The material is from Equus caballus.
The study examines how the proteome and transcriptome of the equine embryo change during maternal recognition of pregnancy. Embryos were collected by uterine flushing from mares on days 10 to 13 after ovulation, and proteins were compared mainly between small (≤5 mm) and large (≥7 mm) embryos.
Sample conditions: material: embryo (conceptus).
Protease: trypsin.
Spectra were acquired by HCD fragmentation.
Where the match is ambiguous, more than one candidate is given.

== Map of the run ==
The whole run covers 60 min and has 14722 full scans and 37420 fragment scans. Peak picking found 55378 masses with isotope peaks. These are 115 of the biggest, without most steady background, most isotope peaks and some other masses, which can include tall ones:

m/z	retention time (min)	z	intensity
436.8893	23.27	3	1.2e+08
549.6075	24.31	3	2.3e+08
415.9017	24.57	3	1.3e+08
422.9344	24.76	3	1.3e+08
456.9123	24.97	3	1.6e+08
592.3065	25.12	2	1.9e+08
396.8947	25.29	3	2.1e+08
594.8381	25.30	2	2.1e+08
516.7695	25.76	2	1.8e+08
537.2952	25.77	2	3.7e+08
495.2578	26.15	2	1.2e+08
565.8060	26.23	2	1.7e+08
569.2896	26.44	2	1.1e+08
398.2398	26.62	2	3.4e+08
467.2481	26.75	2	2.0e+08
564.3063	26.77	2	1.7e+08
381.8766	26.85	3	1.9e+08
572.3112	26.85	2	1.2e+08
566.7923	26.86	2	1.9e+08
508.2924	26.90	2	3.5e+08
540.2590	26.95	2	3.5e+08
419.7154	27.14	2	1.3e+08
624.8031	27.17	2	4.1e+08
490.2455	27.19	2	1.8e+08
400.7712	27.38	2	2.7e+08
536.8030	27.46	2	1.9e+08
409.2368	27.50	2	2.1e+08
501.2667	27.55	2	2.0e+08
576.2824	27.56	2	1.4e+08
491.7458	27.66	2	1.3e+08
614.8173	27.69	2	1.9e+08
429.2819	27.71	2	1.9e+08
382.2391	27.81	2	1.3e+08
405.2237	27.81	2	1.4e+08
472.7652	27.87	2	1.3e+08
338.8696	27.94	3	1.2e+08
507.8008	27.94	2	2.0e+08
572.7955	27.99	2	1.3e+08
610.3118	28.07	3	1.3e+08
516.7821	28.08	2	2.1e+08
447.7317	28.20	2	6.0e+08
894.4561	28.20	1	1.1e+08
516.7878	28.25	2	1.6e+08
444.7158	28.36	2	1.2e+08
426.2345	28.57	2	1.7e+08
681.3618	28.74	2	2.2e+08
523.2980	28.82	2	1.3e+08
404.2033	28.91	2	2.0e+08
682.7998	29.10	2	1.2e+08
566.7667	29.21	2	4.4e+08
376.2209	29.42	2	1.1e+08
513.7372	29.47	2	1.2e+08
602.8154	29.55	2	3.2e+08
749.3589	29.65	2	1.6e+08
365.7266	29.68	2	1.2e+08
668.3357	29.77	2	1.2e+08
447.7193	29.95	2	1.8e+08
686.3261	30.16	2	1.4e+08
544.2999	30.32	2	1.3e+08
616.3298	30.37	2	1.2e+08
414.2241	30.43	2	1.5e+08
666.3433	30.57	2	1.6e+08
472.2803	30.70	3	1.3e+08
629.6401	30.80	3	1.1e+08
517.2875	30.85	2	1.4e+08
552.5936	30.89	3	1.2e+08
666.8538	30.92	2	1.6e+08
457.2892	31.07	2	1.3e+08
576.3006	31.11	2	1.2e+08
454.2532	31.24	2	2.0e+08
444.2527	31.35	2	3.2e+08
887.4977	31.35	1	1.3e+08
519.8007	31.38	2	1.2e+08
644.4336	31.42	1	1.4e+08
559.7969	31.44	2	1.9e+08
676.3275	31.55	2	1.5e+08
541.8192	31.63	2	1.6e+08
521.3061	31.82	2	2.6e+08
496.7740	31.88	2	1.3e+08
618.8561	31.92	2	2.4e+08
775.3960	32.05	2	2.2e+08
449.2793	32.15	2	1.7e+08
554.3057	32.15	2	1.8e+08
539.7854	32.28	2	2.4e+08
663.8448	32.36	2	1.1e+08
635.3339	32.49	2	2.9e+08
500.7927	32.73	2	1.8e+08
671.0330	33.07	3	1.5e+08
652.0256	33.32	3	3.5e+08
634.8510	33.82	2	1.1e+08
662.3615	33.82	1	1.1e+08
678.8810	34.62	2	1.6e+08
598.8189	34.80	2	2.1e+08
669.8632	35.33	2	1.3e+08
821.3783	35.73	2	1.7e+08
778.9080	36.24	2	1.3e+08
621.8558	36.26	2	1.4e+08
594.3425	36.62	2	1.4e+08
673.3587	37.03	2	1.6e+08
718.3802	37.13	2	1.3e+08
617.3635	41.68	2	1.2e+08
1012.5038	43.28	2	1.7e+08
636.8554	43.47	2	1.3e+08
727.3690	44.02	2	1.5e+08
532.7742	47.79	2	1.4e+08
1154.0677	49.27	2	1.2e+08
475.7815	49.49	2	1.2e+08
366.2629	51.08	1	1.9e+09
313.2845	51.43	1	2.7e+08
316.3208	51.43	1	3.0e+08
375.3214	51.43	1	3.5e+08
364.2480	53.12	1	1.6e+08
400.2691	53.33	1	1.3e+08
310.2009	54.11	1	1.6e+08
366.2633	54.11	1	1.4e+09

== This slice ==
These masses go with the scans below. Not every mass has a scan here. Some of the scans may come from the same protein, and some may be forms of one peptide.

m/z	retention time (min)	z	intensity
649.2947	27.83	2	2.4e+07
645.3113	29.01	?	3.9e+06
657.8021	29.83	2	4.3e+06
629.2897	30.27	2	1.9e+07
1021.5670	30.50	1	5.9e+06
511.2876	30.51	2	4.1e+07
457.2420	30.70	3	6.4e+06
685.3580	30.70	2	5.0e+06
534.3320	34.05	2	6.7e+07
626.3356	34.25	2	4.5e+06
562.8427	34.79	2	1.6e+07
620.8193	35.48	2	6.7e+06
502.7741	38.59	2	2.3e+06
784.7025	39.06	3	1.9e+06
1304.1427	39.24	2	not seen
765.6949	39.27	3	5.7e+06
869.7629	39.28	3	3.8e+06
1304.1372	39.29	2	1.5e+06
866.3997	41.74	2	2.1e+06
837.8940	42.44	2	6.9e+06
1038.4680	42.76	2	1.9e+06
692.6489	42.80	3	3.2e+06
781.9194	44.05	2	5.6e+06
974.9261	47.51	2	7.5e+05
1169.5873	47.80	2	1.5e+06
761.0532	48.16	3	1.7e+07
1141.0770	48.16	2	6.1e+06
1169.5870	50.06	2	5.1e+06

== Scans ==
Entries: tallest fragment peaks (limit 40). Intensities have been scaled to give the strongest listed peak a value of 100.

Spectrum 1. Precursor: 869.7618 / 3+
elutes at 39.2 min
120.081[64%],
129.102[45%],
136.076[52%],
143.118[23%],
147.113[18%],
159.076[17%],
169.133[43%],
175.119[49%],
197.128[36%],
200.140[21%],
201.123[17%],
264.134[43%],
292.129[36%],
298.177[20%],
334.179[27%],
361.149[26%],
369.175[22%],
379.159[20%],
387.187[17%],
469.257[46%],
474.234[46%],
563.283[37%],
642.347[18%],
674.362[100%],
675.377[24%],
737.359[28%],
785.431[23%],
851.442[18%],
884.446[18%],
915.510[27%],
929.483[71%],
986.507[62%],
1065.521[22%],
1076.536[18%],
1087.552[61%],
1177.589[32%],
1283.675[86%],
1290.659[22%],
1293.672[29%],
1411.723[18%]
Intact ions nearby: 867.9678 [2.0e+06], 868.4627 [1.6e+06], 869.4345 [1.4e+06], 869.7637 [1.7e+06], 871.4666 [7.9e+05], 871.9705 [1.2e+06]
Peaks accounted for:
ion	m/z
y1 +R	175.119
y6	674.362
y9 +PGT	929.483
y10 +G	986.507
y11 +T	1087.552
y13 +PV	1283.675
y13++	642.347
y15 +GA	1411.723
b2 +(cam)-SF	292.129
b3 +S	379.159
b5 +LA	563.283
b3-H2O	361.149
b4-H2O	474.234
a2	264.134
internal AS	159.076
internal PV-CO	169.133
internal PV	197.128
internal SL	201.123
internal PVT	298.177
imm. F	120.081
Peptide: (cam)-SFSLASSSDTGVGAPVTGPGTPGPFTR, probability 0.35 / other, probability 0.65
From: Chitotriosidase-1 (CHIT1, F7AJP3), if the peptide is right

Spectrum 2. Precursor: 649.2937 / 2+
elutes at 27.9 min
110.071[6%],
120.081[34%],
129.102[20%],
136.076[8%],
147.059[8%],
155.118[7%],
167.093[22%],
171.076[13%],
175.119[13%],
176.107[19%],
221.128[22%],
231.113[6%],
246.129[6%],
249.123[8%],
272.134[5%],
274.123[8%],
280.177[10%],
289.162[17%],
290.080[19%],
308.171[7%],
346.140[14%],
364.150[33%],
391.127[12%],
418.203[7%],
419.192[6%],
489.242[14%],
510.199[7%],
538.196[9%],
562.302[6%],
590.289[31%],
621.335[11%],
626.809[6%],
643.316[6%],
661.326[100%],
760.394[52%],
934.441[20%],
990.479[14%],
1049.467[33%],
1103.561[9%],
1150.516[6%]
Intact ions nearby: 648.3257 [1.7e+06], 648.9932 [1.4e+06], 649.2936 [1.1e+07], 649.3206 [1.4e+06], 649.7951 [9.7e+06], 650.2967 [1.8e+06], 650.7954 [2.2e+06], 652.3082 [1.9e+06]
Peaks accounted for: none
Peptide: no confident match

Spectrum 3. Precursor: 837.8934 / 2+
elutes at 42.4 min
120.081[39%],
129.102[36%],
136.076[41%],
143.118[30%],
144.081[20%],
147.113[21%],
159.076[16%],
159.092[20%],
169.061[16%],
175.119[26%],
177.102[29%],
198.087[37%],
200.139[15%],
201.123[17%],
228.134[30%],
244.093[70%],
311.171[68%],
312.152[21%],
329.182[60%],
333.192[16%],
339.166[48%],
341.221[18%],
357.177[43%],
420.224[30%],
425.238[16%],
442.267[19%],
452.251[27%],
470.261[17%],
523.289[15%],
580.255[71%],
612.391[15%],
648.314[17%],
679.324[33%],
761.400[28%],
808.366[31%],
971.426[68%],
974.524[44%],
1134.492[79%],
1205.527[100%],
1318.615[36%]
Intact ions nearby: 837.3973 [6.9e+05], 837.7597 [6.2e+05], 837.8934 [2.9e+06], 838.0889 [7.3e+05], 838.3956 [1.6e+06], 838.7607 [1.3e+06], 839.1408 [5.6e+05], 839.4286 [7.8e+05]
Peaks accounted for:
ion	m/z
y1 +K	147.113
y2 +W	333.192
y3 +S	420.224
y4 +C(cam)	580.255
y5 +V	679.324
y6 +E	808.366
y7 +Y	971.426
y8 +Y	1134.492
y9 +A	1205.527
y10 +L	1318.615
b3 +EGG	244.093
b4 +L	357.177
b5 +L	470.261
y1-H2O	129.102
b2-H2O	169.061
b4-H2O	339.166
b5-H2O	452.251
b6-H2O	523.289
a2	159.076
a4	329.182
a5	442.267
internal GGL	228.134
internal GGLL	341.221
imm. Y	136.076
imm. W	159.092
Peptide: EGGLLAYYEVC(cam)SWK, probability 0.99
From: Chitotriosidase-1 (CHIT1, F7AJP3)

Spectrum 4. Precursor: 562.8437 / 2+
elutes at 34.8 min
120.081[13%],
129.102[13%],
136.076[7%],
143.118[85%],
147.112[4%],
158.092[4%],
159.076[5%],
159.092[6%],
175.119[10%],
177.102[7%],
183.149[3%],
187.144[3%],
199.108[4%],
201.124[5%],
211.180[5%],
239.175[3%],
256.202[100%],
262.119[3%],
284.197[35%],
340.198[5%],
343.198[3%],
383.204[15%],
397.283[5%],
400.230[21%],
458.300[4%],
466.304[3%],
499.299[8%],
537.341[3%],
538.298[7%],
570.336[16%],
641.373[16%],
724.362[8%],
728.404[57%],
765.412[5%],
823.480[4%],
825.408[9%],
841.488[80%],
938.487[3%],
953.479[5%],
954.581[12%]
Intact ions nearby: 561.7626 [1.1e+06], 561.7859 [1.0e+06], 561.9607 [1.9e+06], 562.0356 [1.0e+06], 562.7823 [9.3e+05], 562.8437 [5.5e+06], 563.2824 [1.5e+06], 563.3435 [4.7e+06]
Peaks accounted for:
ion	m/z
y1 +R	175.119
y4 +PAG	400.230
y5 +V	499.299
y6 +A	570.336
y7 +A	641.373
y8 +S	728.404
y9 +L	841.488
y10 +L	954.581
b2 +(cam)-LL	284.197
b3 +L	397.283
y1-NH3	158.092
y4-NH3	383.204
y9-H2O	823.480
b4-H2O	466.304
b5-H2O	537.341
a1	143.118
a2	256.202
internal SA	159.076
internal LS	201.124
internal LSAA	343.198
Peptide: (cam)-LLLSAAVPAGR, probability 0.85 / other, probability 0.15
From: Chitotriosidase-1 (CHIT1, F7AJP3)

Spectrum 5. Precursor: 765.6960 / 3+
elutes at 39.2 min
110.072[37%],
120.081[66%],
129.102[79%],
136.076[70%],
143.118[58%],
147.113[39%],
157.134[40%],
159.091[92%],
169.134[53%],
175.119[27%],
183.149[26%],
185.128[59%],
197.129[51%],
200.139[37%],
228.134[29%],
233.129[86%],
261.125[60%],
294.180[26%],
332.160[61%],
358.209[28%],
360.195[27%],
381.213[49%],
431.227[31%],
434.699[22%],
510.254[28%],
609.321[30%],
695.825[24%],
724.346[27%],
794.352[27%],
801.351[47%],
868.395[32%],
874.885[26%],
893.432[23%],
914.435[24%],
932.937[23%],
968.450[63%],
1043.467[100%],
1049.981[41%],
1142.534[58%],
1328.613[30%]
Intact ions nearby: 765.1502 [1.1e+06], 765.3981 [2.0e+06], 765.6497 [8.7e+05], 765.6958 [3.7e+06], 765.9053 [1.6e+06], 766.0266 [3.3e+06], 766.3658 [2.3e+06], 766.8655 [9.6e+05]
Peaks accounted for:
ion	m/z
y1 +K	147.113
y2 +F	294.180
y3 +S	381.213
y4 +E	510.254
y5 +V	609.321
y6 +D	724.346
y9 +GFD	1043.467
y10 +V	1142.534
y11 +W	1328.613
y16++	932.937
y17++ +A	968.450
y18++ +Y	1049.981
b2 +VP	197.129
b3 +Y	360.195
b4 +A	431.227
y1-H2O	129.102
y15-NH3++	874.885
a2	169.134
internal VQ-CO	200.139
internal VQ	228.134
internal PY-CO	233.129
internal PY	261.125
internal PYA	332.160
imm. H	110.072
imm. F	120.081
imm. Y	136.076
imm. W	159.091
Peptide: VPYAVQGDHWVGFDDVESFK, probability 0.99
From: Chitotriosidase-1 (CHIT1, F7AJP3)

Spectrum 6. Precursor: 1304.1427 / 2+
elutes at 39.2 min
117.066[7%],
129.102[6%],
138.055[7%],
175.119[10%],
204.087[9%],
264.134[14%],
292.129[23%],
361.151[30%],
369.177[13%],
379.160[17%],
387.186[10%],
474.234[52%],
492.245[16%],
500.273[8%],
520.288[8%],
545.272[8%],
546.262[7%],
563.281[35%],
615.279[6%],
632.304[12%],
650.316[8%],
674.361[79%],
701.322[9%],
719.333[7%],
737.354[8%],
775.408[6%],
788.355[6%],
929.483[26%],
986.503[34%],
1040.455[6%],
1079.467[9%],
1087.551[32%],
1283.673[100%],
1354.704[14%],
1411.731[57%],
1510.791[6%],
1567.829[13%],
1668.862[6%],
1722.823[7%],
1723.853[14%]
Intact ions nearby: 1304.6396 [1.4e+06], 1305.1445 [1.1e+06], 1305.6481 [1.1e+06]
Peaks accounted for:
ion	m/z
y1 +R	175.119
y4 +PFT	520.288
y6 +PG	674.361
y7 +T	775.408
y9 +PG	929.483
y10 +G	986.503
y11 +T	1087.551
y13 +PV	1283.673
y14 +A	1354.704
y15 +G	1411.731
y16 +V	1510.791
y17 +G	1567.829
y18 +T	1668.862
b2 +(cam)-SF	292.129
b3 +S	379.160
b4 +L	492.245
b5 +A	563.281
b6 +S	650.316
b10	1040.455
b3-H2O	361.151
b4-H2O	474.234
b5-H2O	545.272
b6-H2O	632.304
b7-H2O	719.333
b11-H2O	1079.467
a1	117.066
a2	264.134
Peptide: (cam)-SFSLASSSDTGVGAPVTGPGTPGPFTR, probability 0.75 / other, probability 0.25
From: Chitotriosidase-1 (CHIT1, F7AJP3), if the peptide is right

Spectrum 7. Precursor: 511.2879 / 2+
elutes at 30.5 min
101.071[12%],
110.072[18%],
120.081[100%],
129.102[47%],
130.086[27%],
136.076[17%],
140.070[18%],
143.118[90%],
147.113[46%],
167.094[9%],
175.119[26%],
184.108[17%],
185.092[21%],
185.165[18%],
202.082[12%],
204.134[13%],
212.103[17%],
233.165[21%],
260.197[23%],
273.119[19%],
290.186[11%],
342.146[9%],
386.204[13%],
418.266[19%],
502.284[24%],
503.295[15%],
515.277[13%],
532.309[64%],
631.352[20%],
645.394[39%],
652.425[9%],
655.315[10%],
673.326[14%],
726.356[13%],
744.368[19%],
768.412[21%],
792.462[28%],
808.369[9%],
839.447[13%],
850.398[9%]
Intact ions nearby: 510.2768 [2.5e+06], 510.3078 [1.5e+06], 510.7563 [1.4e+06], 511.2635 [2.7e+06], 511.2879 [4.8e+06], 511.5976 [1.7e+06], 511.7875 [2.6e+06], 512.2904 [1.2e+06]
Peaks accounted for:
ion	m/z
y1 +K	147.113
y2 +I	260.197
y4 +SA	418.266
y5 +N	532.309
y6 +I	645.394
y7 +F	792.462
y1-H2O	129.102
y1-NH3	130.086
b2-H2O	212.103
b6-H2O	673.326
b7-H2O	744.368
a1	101.071
parent-H2O++	502.284
internal NS	202.082
internal NSA	273.119
internal INSA	386.204
imm. F	120.081
Peptide: QTFINSAIK, probability 0.99
From: Chitotriosidase-1 (CHIT1, F7AJP3)

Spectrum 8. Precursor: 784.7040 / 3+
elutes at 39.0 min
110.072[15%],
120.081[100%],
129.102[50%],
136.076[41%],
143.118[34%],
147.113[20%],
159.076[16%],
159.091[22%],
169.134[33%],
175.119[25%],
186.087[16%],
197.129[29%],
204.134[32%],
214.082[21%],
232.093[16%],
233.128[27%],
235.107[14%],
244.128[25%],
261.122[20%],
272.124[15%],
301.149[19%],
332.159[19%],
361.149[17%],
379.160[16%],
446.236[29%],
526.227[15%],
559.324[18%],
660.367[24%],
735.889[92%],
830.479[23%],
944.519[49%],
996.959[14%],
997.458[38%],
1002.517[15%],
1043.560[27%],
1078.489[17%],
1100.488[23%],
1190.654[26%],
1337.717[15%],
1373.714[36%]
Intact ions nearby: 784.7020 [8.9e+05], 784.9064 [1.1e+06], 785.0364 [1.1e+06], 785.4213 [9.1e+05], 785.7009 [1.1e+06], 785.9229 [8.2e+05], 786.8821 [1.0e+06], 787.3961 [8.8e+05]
Peaks accounted for:
ion	m/z
y1 +K	147.113
y9	1100.488
y17++	996.959
y18++ +Y	1078.489
b2 +VP	197.129
y1-H2O	129.102
a2	169.134
internal PYA	332.159
imm. H	110.072
imm. F	120.081
imm. Y	136.076
imm. W	159.091
Peptide: VPYAVQGDHWVGFDDVE(cam)SFK, probability 0.10 / VPYAVQGDHWVGFDD(cam)VESFK, probability 0.10 / VPYAVQGDHWVGFD(cam)DVESFK, probability 0.10 / other, probability 0.70
From: Chitotriosidase-1 (CHIT1, F7AJP3), if the peptide is right

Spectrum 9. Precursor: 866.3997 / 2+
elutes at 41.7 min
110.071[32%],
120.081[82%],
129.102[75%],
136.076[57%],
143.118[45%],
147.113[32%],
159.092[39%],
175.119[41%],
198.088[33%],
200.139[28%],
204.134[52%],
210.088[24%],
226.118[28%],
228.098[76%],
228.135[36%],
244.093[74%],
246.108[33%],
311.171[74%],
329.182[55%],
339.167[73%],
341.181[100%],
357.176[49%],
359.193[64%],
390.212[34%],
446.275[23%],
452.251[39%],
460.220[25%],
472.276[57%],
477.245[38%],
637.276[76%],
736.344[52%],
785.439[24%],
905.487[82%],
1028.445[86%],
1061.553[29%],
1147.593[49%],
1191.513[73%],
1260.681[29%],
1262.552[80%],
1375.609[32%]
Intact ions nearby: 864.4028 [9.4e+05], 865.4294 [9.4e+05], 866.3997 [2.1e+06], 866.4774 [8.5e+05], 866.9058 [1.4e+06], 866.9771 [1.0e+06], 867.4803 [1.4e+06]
Peaks accounted for: none
Peptide: no reliable match

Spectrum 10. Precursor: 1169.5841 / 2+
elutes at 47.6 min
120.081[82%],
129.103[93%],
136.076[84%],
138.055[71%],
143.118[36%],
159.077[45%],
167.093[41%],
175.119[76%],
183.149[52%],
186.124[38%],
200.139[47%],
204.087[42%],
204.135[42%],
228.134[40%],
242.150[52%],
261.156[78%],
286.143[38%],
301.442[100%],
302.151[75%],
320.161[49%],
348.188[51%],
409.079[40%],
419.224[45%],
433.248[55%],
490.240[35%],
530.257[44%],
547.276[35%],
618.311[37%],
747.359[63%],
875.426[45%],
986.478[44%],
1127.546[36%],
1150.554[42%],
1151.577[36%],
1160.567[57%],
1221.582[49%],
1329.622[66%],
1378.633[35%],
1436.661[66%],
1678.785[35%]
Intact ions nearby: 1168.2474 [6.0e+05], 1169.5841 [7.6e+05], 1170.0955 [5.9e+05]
Peaks accounted for: none
Peptide: unknown

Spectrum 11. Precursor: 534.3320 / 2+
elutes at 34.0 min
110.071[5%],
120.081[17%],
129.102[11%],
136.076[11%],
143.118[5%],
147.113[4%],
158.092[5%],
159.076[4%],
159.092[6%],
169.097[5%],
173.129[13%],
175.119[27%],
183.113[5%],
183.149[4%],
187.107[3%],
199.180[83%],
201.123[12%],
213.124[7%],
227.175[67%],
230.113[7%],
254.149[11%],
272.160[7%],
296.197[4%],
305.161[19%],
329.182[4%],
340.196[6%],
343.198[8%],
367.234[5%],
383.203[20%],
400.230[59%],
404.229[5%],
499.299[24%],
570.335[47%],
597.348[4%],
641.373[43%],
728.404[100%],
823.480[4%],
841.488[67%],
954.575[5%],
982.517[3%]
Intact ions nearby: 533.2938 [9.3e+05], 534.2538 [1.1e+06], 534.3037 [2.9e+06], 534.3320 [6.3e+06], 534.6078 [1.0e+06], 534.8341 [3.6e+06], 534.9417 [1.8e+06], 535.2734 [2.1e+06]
Against scan 4, the neutral mass is about 57.02 Da lighter. Shared peaks include that scan's y1, y4, y5, y6, y7, y8, y9 and y10. Shifted by that mass: scan 4's b2 to 227.175.
Peaks accounted for:
ion	m/z
y1 +R	175.119
y4 +PAG	400.230
y5 +V	499.299
y6 +A	570.335
y7 +A	641.373
y8 +S	728.404
y9 +L	841.488
y10 +L	954.575
b2 +LL	227.175
y1-NH3	158.092
y4-NH3	383.203
y9-H2O	823.480
a2	199.180
internal SA	159.076
internal PA	169.097
internal LS-CO	173.129
internal LS-H2O	183.113
internal LS	201.123
internal SAA	230.113
internal LSA-H2O	254.149
internal LSA	272.160
internal SAAV	329.182
internal LSAA	343.198
Peptide: LLLSAAVPAGR, probability 0.99
From: Chitotriosidase-1 (CHIT1, F7AJP3)

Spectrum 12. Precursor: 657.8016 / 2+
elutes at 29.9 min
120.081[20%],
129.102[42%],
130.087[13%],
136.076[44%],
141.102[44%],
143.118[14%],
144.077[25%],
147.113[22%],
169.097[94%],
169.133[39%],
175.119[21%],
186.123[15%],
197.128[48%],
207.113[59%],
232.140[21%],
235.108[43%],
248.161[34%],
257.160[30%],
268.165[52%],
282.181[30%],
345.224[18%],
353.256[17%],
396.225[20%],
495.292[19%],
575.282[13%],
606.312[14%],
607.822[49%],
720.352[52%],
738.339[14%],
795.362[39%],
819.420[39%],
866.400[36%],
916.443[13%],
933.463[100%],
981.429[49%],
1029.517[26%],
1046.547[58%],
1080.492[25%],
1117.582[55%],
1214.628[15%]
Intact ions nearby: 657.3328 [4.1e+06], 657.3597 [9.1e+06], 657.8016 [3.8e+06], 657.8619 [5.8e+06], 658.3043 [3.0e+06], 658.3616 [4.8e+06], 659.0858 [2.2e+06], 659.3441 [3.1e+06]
Peaks accounted for:
ion	m/z
y1 +R	175.119
y4 +EVD(cam)	575.282
y5 +Y	738.339
y6 +G	795.362
y7 +A	866.400
y8 +D	981.429
y9 +V	1080.492
b2 +AY	235.108
a2	207.113
imm. Y	136.076
Peptide: AYVDAGYEVD(cam)R, probability 0.40 / AYVDAGYE(cam)VDR, probability 0.35 / other, probability 0.25
From: Chitotriosidase-1 (CHIT1, F7AJP3), if the peptide is right

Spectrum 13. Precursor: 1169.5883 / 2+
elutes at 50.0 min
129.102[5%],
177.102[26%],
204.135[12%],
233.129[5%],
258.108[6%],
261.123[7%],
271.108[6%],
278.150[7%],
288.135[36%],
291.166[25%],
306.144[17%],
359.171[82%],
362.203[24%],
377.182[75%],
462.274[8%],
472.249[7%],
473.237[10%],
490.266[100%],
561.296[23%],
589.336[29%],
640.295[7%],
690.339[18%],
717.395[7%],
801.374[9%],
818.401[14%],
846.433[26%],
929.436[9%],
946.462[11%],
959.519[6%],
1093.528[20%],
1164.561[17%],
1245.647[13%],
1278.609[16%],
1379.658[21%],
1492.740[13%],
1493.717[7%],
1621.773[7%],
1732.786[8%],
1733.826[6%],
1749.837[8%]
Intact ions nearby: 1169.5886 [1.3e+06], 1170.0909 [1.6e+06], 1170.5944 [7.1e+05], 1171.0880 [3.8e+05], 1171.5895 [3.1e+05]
Peaks accounted for:
ion	m/z
y2 +GK	204.135
y3 +S	291.166
y4 +A	362.203
y6 +AQ	561.296
y7 +E	690.339
y8 +Q	818.401
y9 +Q	946.462
y10 +F	1093.528
y11 +A	1164.561
y12 +N	1278.609
y13 +T	1379.658
y14 +L	1492.740
y15 +E	1621.773
y16 +Q	1749.837
b2 +(cam)-FT	306.144
b3 +A	377.182
b4 +L	490.266
b5 +V	589.336
b6 +Q	717.395
b7 +E	846.433
b8 +L	959.519
b11 +TNA	1245.647
y1-H2O	129.102
y5-NH3	473.237
y8-NH3	801.374
y9-NH3	929.436
b2-H2O	288.135
b3-H2O	359.171
a1	177.102
a2	278.150
a4	462.274
internal QE	258.108
Peptide: (cam)-FTALVQELTNAFQQEAQASGK, probability 0.70 / other, probability 0.30
From: Chitotriosidase-1 (CHIT1, F7AJP3), if the peptide is right

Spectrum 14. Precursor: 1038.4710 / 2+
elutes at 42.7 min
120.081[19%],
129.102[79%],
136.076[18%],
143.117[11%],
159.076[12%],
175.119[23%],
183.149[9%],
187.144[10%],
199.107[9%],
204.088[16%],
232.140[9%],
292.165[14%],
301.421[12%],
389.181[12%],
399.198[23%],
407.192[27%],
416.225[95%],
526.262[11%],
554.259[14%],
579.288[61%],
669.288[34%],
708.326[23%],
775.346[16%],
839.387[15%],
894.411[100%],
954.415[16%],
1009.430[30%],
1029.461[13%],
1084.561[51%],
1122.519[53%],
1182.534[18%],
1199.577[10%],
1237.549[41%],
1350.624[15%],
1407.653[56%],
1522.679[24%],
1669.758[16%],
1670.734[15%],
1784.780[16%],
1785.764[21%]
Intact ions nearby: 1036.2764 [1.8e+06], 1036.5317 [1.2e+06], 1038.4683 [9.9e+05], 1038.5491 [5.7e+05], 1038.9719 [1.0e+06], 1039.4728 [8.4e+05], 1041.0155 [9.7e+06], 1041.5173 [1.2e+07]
Peaks accounted for:
ion	m/z
y1 +R	175.119
y4 +PGS	416.225
y5 +Y	579.288
y6 +E	708.326
y7 +W	894.411
y8 +D	1009.430
y9 +L	1122.519
y10 +D	1237.549
y11 +L	1350.624
y12 +G	1407.653
y13 +D	1522.679
y14 +F	1669.758
y15 +D	1784.780
b2 +KY	292.165
b3 +D	407.192
b4 +F	554.259
b5 +D	669.288
b7 +GL	839.387
b8 +D	954.415
b10 +LD	1182.534
y4-NH3	399.198
b3-H2O	389.181
a4	526.262
parent-H2O++	1029.461
imm. F	120.081
imm. Y	136.076
Peptide: KYDFDGLDLDWEYPGSR, probability 0.99
From: Chitotriosidase-1 (CHIT1, F7AJP3)

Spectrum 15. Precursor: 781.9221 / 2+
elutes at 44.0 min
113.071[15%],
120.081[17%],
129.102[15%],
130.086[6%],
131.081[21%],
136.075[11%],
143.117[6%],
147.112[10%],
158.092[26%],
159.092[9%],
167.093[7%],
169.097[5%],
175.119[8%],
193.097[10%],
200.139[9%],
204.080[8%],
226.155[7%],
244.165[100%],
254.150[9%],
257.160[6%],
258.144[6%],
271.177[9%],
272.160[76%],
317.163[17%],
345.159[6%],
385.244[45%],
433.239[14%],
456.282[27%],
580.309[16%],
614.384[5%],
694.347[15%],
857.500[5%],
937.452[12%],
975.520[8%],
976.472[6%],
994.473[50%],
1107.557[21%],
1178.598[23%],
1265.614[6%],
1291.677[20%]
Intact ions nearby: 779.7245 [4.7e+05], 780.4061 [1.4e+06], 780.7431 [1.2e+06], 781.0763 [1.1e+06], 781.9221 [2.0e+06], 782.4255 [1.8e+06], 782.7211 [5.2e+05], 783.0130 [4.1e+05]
Peaks accounted for:
ion	m/z
y1 +K	147.112
y4 +GTQ	433.239
y5 +F	580.309
y6 +N	694.347
y8 +GW	937.452
y9 +G	994.473
y10 +I	1107.557
y11 +A	1178.598
y12 +L	1291.677
b2 +(cam)-TL	272.160
b3 +L	385.244
b4 +A	456.282
y1-H2O	129.102
y1-NH3	130.086
y2-H2O	257.160
y2-NH3	258.144
y9-H2O	976.472
b2-H2O	254.150
a1	131.081
a2	244.165
imm. F	120.081
imm. W	159.092
Peptide: (cam)-TLLAIGGWNFGTQK, probability 0.70 / other, probability 0.30
From: Chitotriosidase-1 (CHIT1, F7AJP3), if the peptide is right

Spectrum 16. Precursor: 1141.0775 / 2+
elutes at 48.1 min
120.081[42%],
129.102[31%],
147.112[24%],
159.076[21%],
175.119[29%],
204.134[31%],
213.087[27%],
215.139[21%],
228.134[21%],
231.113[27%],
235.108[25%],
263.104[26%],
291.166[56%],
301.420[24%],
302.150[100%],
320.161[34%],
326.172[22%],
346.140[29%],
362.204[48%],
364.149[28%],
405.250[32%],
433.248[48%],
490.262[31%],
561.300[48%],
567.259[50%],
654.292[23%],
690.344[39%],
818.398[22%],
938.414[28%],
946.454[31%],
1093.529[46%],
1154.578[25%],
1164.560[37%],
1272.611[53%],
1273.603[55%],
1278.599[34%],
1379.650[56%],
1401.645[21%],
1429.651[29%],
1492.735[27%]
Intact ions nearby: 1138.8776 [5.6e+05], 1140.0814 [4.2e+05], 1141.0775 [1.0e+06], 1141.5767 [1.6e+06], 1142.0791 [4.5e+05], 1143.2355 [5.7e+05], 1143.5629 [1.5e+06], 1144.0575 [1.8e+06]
Peaks accounted for:
ion	m/z
y1 +K	147.112
y2 +G	204.134
y3 +S	291.166
y4 +A	362.204
y5 +Q	490.262
y6 +A	561.300
y7 +E	690.344
y8 +Q	818.398
y9 +Q	946.454
y10 +F	1093.529
y11 +A	1164.560
y12 +N	1278.599
y13 +T	1379.650
y14 +L	1492.735
b3 +FTA	320.161
b4 +L	433.248
y1-H2O	129.102
b2-H2O	231.113
b3-H2O	302.150
a4	405.250
internal AS	159.076
internal LT	215.139
internal VQ	228.134
imm. F	120.081
Peptide: FTALVQELTNAFQQEAQASGK, probability 0.99
From: Chitotriosidase-1 (CHIT1, F7AJP3)

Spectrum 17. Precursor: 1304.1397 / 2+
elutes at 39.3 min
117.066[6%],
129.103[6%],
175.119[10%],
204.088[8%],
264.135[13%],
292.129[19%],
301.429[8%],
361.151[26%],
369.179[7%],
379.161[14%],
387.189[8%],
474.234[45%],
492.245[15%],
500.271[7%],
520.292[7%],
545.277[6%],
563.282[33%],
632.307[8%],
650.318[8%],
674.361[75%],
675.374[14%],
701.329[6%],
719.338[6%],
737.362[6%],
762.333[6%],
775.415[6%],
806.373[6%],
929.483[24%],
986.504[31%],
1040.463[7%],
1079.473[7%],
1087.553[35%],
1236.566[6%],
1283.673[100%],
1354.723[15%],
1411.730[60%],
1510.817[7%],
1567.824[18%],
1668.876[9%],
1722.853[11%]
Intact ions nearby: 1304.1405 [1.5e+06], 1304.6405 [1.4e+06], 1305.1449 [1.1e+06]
Peaks accounted for:
ion	m/z
y1 +R	175.119
y4 +PFT	520.292
y6 +PG	674.361
y7 +T	775.415
y9 +PG	929.483
y10 +G	986.504
y11 +T	1087.553
y13 +PV	1283.673
y14 +A	1354.723
y15 +G	1411.730
y16 +V	1510.817
y17 +G	1567.824
y18 +T	1668.876
b2 +(cam)-SF	292.129
b3 +S	379.161
b4 +L	492.245
b5 +A	563.282
b6 +S	650.318
b10	1040.463
b3-H2O	361.151
b4-H2O	474.234
b5-H2O	545.277
b6-H2O	632.307
b7-H2O	719.338
b8-H2O	806.373
b11-H2O	1079.473
a1	117.066
a2	264.135
Peptide: (cam)-SFSLASSSDTGVGAPVTGPGTPGPFTR, probability 0.75 / other, probability 0.25
From: Chitotriosidase-1 (CHIT1, F7AJP3), if the peptide is right

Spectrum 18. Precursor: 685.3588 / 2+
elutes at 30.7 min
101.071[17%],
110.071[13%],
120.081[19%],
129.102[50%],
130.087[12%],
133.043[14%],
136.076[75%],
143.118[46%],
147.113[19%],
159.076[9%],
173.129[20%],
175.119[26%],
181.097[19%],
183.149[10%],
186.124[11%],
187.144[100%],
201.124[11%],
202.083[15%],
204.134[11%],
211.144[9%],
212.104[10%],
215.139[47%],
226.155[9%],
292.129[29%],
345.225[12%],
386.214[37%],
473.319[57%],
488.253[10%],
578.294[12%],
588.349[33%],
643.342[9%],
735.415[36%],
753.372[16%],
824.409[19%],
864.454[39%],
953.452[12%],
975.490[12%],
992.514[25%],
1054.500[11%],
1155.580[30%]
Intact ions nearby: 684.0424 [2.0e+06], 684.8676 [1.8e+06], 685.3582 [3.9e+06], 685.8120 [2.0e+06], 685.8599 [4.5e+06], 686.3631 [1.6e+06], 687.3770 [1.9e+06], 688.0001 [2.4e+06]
Peaks accounted for:
ion	m/z
y1 +K	147.113
y4 +GLR	473.319
y5 +N(deam)	588.349
y6 +F	735.415
y7 +E	864.454
y8 +Q	992.514
y9 +Y	1155.580
y9++	578.294
b2 +TL	215.139
y1-H2O	129.102
y1-NH3	130.087
y8-NH3	975.490
b4-H2O	488.253
a2	187.144
internal YQ	292.129
imm. Q	101.071
imm. F	120.081
imm. Y	136.076
Peptide: TLYQEFN(deam)GLRK, probability 0.99
From: Chitotriosidase-1 (CHIT1, F7AJP3)

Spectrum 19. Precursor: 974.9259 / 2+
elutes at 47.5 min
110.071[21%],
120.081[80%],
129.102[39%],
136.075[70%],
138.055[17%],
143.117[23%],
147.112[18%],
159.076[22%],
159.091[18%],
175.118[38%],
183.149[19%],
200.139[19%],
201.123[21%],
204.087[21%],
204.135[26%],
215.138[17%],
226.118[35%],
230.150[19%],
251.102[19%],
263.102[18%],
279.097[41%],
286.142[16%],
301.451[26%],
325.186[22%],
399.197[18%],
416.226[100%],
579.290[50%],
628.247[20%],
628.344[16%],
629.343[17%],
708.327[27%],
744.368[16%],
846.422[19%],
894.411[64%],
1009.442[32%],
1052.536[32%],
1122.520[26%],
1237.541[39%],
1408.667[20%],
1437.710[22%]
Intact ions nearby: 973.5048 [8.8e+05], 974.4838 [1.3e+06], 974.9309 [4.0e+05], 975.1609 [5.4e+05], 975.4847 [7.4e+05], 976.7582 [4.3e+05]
Peaks accounted for:
ion	m/z
y1 +R	175.118
y4 +PGS	416.226
y5 +Y	579.290
y6 +E	708.327
y7 +W	894.411
y8 +D	1009.442
y9 +L	1122.520
y10 +D	1237.541
b2 +YD	279.097
y4-NH3	399.197
a2	251.102
internal DF	263.102
internal DGL	286.142
imm. F	120.081
imm. Y	136.075
imm. W	159.091
Peptide: YDFDGLDLDWEYPGSR with an M+1 precursor, probability 0.99
From: Chitotriosidase-1 (CHIT1, F7AJP3)

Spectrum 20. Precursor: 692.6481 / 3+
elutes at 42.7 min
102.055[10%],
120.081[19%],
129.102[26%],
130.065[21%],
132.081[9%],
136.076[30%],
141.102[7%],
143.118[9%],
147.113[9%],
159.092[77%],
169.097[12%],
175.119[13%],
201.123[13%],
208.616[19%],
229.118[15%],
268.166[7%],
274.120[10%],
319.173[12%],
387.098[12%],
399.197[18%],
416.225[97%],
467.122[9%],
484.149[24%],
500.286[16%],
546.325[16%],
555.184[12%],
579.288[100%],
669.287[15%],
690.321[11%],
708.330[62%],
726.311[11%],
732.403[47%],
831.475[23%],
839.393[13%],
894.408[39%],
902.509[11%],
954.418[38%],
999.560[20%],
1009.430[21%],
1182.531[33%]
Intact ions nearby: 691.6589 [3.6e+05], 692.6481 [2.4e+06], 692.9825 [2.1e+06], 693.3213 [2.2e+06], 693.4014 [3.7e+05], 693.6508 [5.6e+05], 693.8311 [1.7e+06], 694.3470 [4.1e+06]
The same neutral mass as scan 14, in a different charge state and at about the same time. Shared peaks include scan 14's b8, b10, y1, y4, y5, y6, y7 and y8.
Peaks accounted for:
ion	m/z
y1 +R	175.119
y3 +GS	319.173
y4 +P	416.225
y4++	208.616
y5 +Y	579.288
y6 +E	708.330
y7 +W	894.408
y8 +D	1009.430
b5	669.287
b6 +G	726.311
b7 +L	839.393
b8 +D	954.418
b10 +LD	1182.531
y4-NH3	399.197
y6-H2O	690.321
internal LD-CO	201.123
internal LD	229.118
imm. E	102.055
imm. F	120.081
imm. Y	136.076
imm. W	159.092
Peptide: KYDFDGLDLDWEYPGSR, probability 0.99
From: Chitotriosidase-1 (CHIT1, F7AJP3)

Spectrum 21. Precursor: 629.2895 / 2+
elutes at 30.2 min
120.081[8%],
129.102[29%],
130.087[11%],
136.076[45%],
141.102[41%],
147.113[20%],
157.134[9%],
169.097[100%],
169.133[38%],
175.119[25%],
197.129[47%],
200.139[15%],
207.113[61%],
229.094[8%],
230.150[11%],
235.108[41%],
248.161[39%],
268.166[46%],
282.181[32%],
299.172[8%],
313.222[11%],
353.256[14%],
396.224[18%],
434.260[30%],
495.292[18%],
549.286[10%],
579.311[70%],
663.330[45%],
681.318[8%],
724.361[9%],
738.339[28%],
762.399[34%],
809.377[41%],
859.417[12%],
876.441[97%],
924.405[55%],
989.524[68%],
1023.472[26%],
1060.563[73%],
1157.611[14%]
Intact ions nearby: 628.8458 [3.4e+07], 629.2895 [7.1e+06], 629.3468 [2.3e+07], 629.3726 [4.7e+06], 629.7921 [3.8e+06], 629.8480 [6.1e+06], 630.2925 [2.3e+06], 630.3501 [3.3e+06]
Peaks accounted for:
ion	m/z
y1 +R	175.119
y5	681.318
y6 +G	738.339
y7 +A	809.377
y8 +D	924.405
y9 +V	1023.472
b2 +AY	235.108
a2	207.113
imm. Y	136.076
Peptide: AYVDAGYEVDR, probability 0.99
From: Chitotriosidase-1 (CHIT1, F7AJP3)

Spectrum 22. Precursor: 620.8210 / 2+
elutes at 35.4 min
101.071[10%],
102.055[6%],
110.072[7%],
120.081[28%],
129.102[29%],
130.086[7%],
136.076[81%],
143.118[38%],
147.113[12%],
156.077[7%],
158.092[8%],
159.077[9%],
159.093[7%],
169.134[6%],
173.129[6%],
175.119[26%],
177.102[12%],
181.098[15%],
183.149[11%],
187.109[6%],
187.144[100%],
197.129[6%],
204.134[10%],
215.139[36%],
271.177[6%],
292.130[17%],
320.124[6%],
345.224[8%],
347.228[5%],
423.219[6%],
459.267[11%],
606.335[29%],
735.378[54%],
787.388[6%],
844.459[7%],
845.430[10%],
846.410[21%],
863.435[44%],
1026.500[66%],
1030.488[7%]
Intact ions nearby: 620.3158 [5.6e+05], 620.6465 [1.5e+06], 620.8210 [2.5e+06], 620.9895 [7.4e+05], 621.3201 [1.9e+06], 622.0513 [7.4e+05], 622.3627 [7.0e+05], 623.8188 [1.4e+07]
Compared with scan 18, the neutral mass is about 129.08 Da lighter. Shared peaks include that scan's b2. Moved by the same mass: that scan's y5 to 459.267 (y4 here), y6 to 606.335 (y5 here), y7 to 735.378 (y6 here), y8 to 863.435 (y7 here), y9 to 1026.500 (y8 here).
Peaks accounted for:
ion	m/z
y1 +R	175.119
y3 +GL	345.224
y4 +N	459.267
y5 +F	606.335
y6 +E	735.378
y7 +Q	863.435
y8 +Y	1026.500
b2 +TL	215.139
y1-NH3	158.092
y2-NH3	271.177
y7-H2O	845.430
y7-NH3	846.410
y7-H2O++	423.219
b2-H2O	197.129
a2	187.144
internal YQ	292.130
imm. Q	101.071
imm. E	102.055
imm. F	120.081
imm. Y	136.076
Peptide: TLYQEFNGLR, probability 0.99
From: Chitotriosidase-1 (CHIT1, F7AJP3)

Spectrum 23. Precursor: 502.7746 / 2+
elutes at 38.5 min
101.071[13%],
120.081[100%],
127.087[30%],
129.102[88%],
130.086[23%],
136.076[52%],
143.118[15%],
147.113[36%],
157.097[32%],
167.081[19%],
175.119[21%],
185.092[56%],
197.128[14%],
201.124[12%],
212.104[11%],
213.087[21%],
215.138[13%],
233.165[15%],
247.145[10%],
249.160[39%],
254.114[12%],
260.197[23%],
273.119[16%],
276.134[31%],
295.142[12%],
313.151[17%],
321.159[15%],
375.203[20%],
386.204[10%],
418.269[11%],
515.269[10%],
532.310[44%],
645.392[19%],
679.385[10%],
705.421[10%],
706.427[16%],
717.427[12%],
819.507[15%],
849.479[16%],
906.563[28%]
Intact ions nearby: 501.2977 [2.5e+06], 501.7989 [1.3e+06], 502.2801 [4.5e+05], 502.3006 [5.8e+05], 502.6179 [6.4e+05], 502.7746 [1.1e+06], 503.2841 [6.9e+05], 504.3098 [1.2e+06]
Against scan 7, this peptide measures about 17.03 Da lighter. The peaks in common include that scan's y1, y2, y4, y5 and y6.
Peaks accounted for:
ion	m/z
y1 +K	147.113
y2 +I	260.197
y4 +SA	418.269
y5 +N	532.310
y6 +I	645.392
b2 +(pyro)-QT	213.087
y1-H2O	129.102
y1-NH3	130.086
y4-NH3++	201.124
a2	185.092
internal NSA	273.119
internal FIN	375.203
internal INSA	386.204
imm. Q	101.071
imm. F	120.081
Peptide: (pyro)-QTFINSAIK, probability 0.99
From: Chitotriosidase-1 (CHIT1, F7AJP3)

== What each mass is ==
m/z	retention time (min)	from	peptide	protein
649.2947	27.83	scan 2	unlabelled	-
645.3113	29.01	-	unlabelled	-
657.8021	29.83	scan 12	AYVDAGYEVD(cam)R (only a guess)	CHIT1, if the peptide is right
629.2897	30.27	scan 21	AYVDAGYEVDR	CHIT1
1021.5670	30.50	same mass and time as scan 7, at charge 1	QTFINSAIK	CHIT1
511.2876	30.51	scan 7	QTFINSAIK	CHIT1
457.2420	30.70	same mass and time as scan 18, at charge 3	TLYQEFN(deam)GLRK	CHIT1
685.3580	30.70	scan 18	TLYQEFN(deam)GLRK	CHIT1
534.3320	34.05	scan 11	LLLSAAVPAGR	CHIT1
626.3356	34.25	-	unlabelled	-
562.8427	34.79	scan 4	(cam)-LLLSAAVPAGR	CHIT1
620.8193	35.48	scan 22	TLYQEFNGLR	CHIT1
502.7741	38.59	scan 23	(pyro)-QTFINSAIK	CHIT1
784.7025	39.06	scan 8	VPYAVQGDHWVGFDDVE(cam)SFK (only a guess)	CHIT1, if the peptide is right
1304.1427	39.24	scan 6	(cam)-SFSLASSSDTGVGAPVTGPGTPGPFTR (uncertain)	CHIT1, if the peptide is right
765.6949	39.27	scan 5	VPYAVQGDHWVGFDDVESFK	CHIT1
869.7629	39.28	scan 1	(cam)-SFSLASSSDTGVGAPVTGPGTPGPFTR (only a guess)	CHIT1, if the peptide is right
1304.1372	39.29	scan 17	(cam)-SFSLASSSDTGVGAPVTGPGTPGPFTR (uncertain)	CHIT1, if the peptide is right
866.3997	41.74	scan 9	unlabelled	-
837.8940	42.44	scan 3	EGGLLAYYEVC(cam)SWK	CHIT1
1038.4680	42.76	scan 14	KYDFDGLDLDWEYPGSR	CHIT1
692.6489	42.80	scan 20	KYDFDGLDLDWEYPGSR	CHIT1
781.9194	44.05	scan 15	(cam)-TLLAIGGWNFGTQK (uncertain)	CHIT1, if the peptide is right
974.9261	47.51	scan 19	YDFDGLDLDWEYPGSR with an M+1 precursor	CHIT1
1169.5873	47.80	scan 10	unlabelled	-
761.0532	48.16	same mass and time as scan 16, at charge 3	FTALVQELTNAFQQEAQASGK	CHIT1
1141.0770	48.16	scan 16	FTALVQELTNAFQQEAQASGK	CHIT1
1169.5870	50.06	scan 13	(cam)-FTALVQELTNAFQQEAQASGK (uncertain)	CHIT1, if the peptide is right

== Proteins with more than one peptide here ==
- Scans 3, 4, 5, 7, 11, 14, 16, 18, 19, 20, 21, 22 and 23: 10 peptides of Chitotriosidase-1 (CHIT1, F7AJP3). These scans cover residues 75-85, 117-125, 129-145, 155-175, 178-199, 297-310 and 322-341 of its 466 residues. Scans 1, 6, 8, 12, 13, 15 and 17 may belong here too.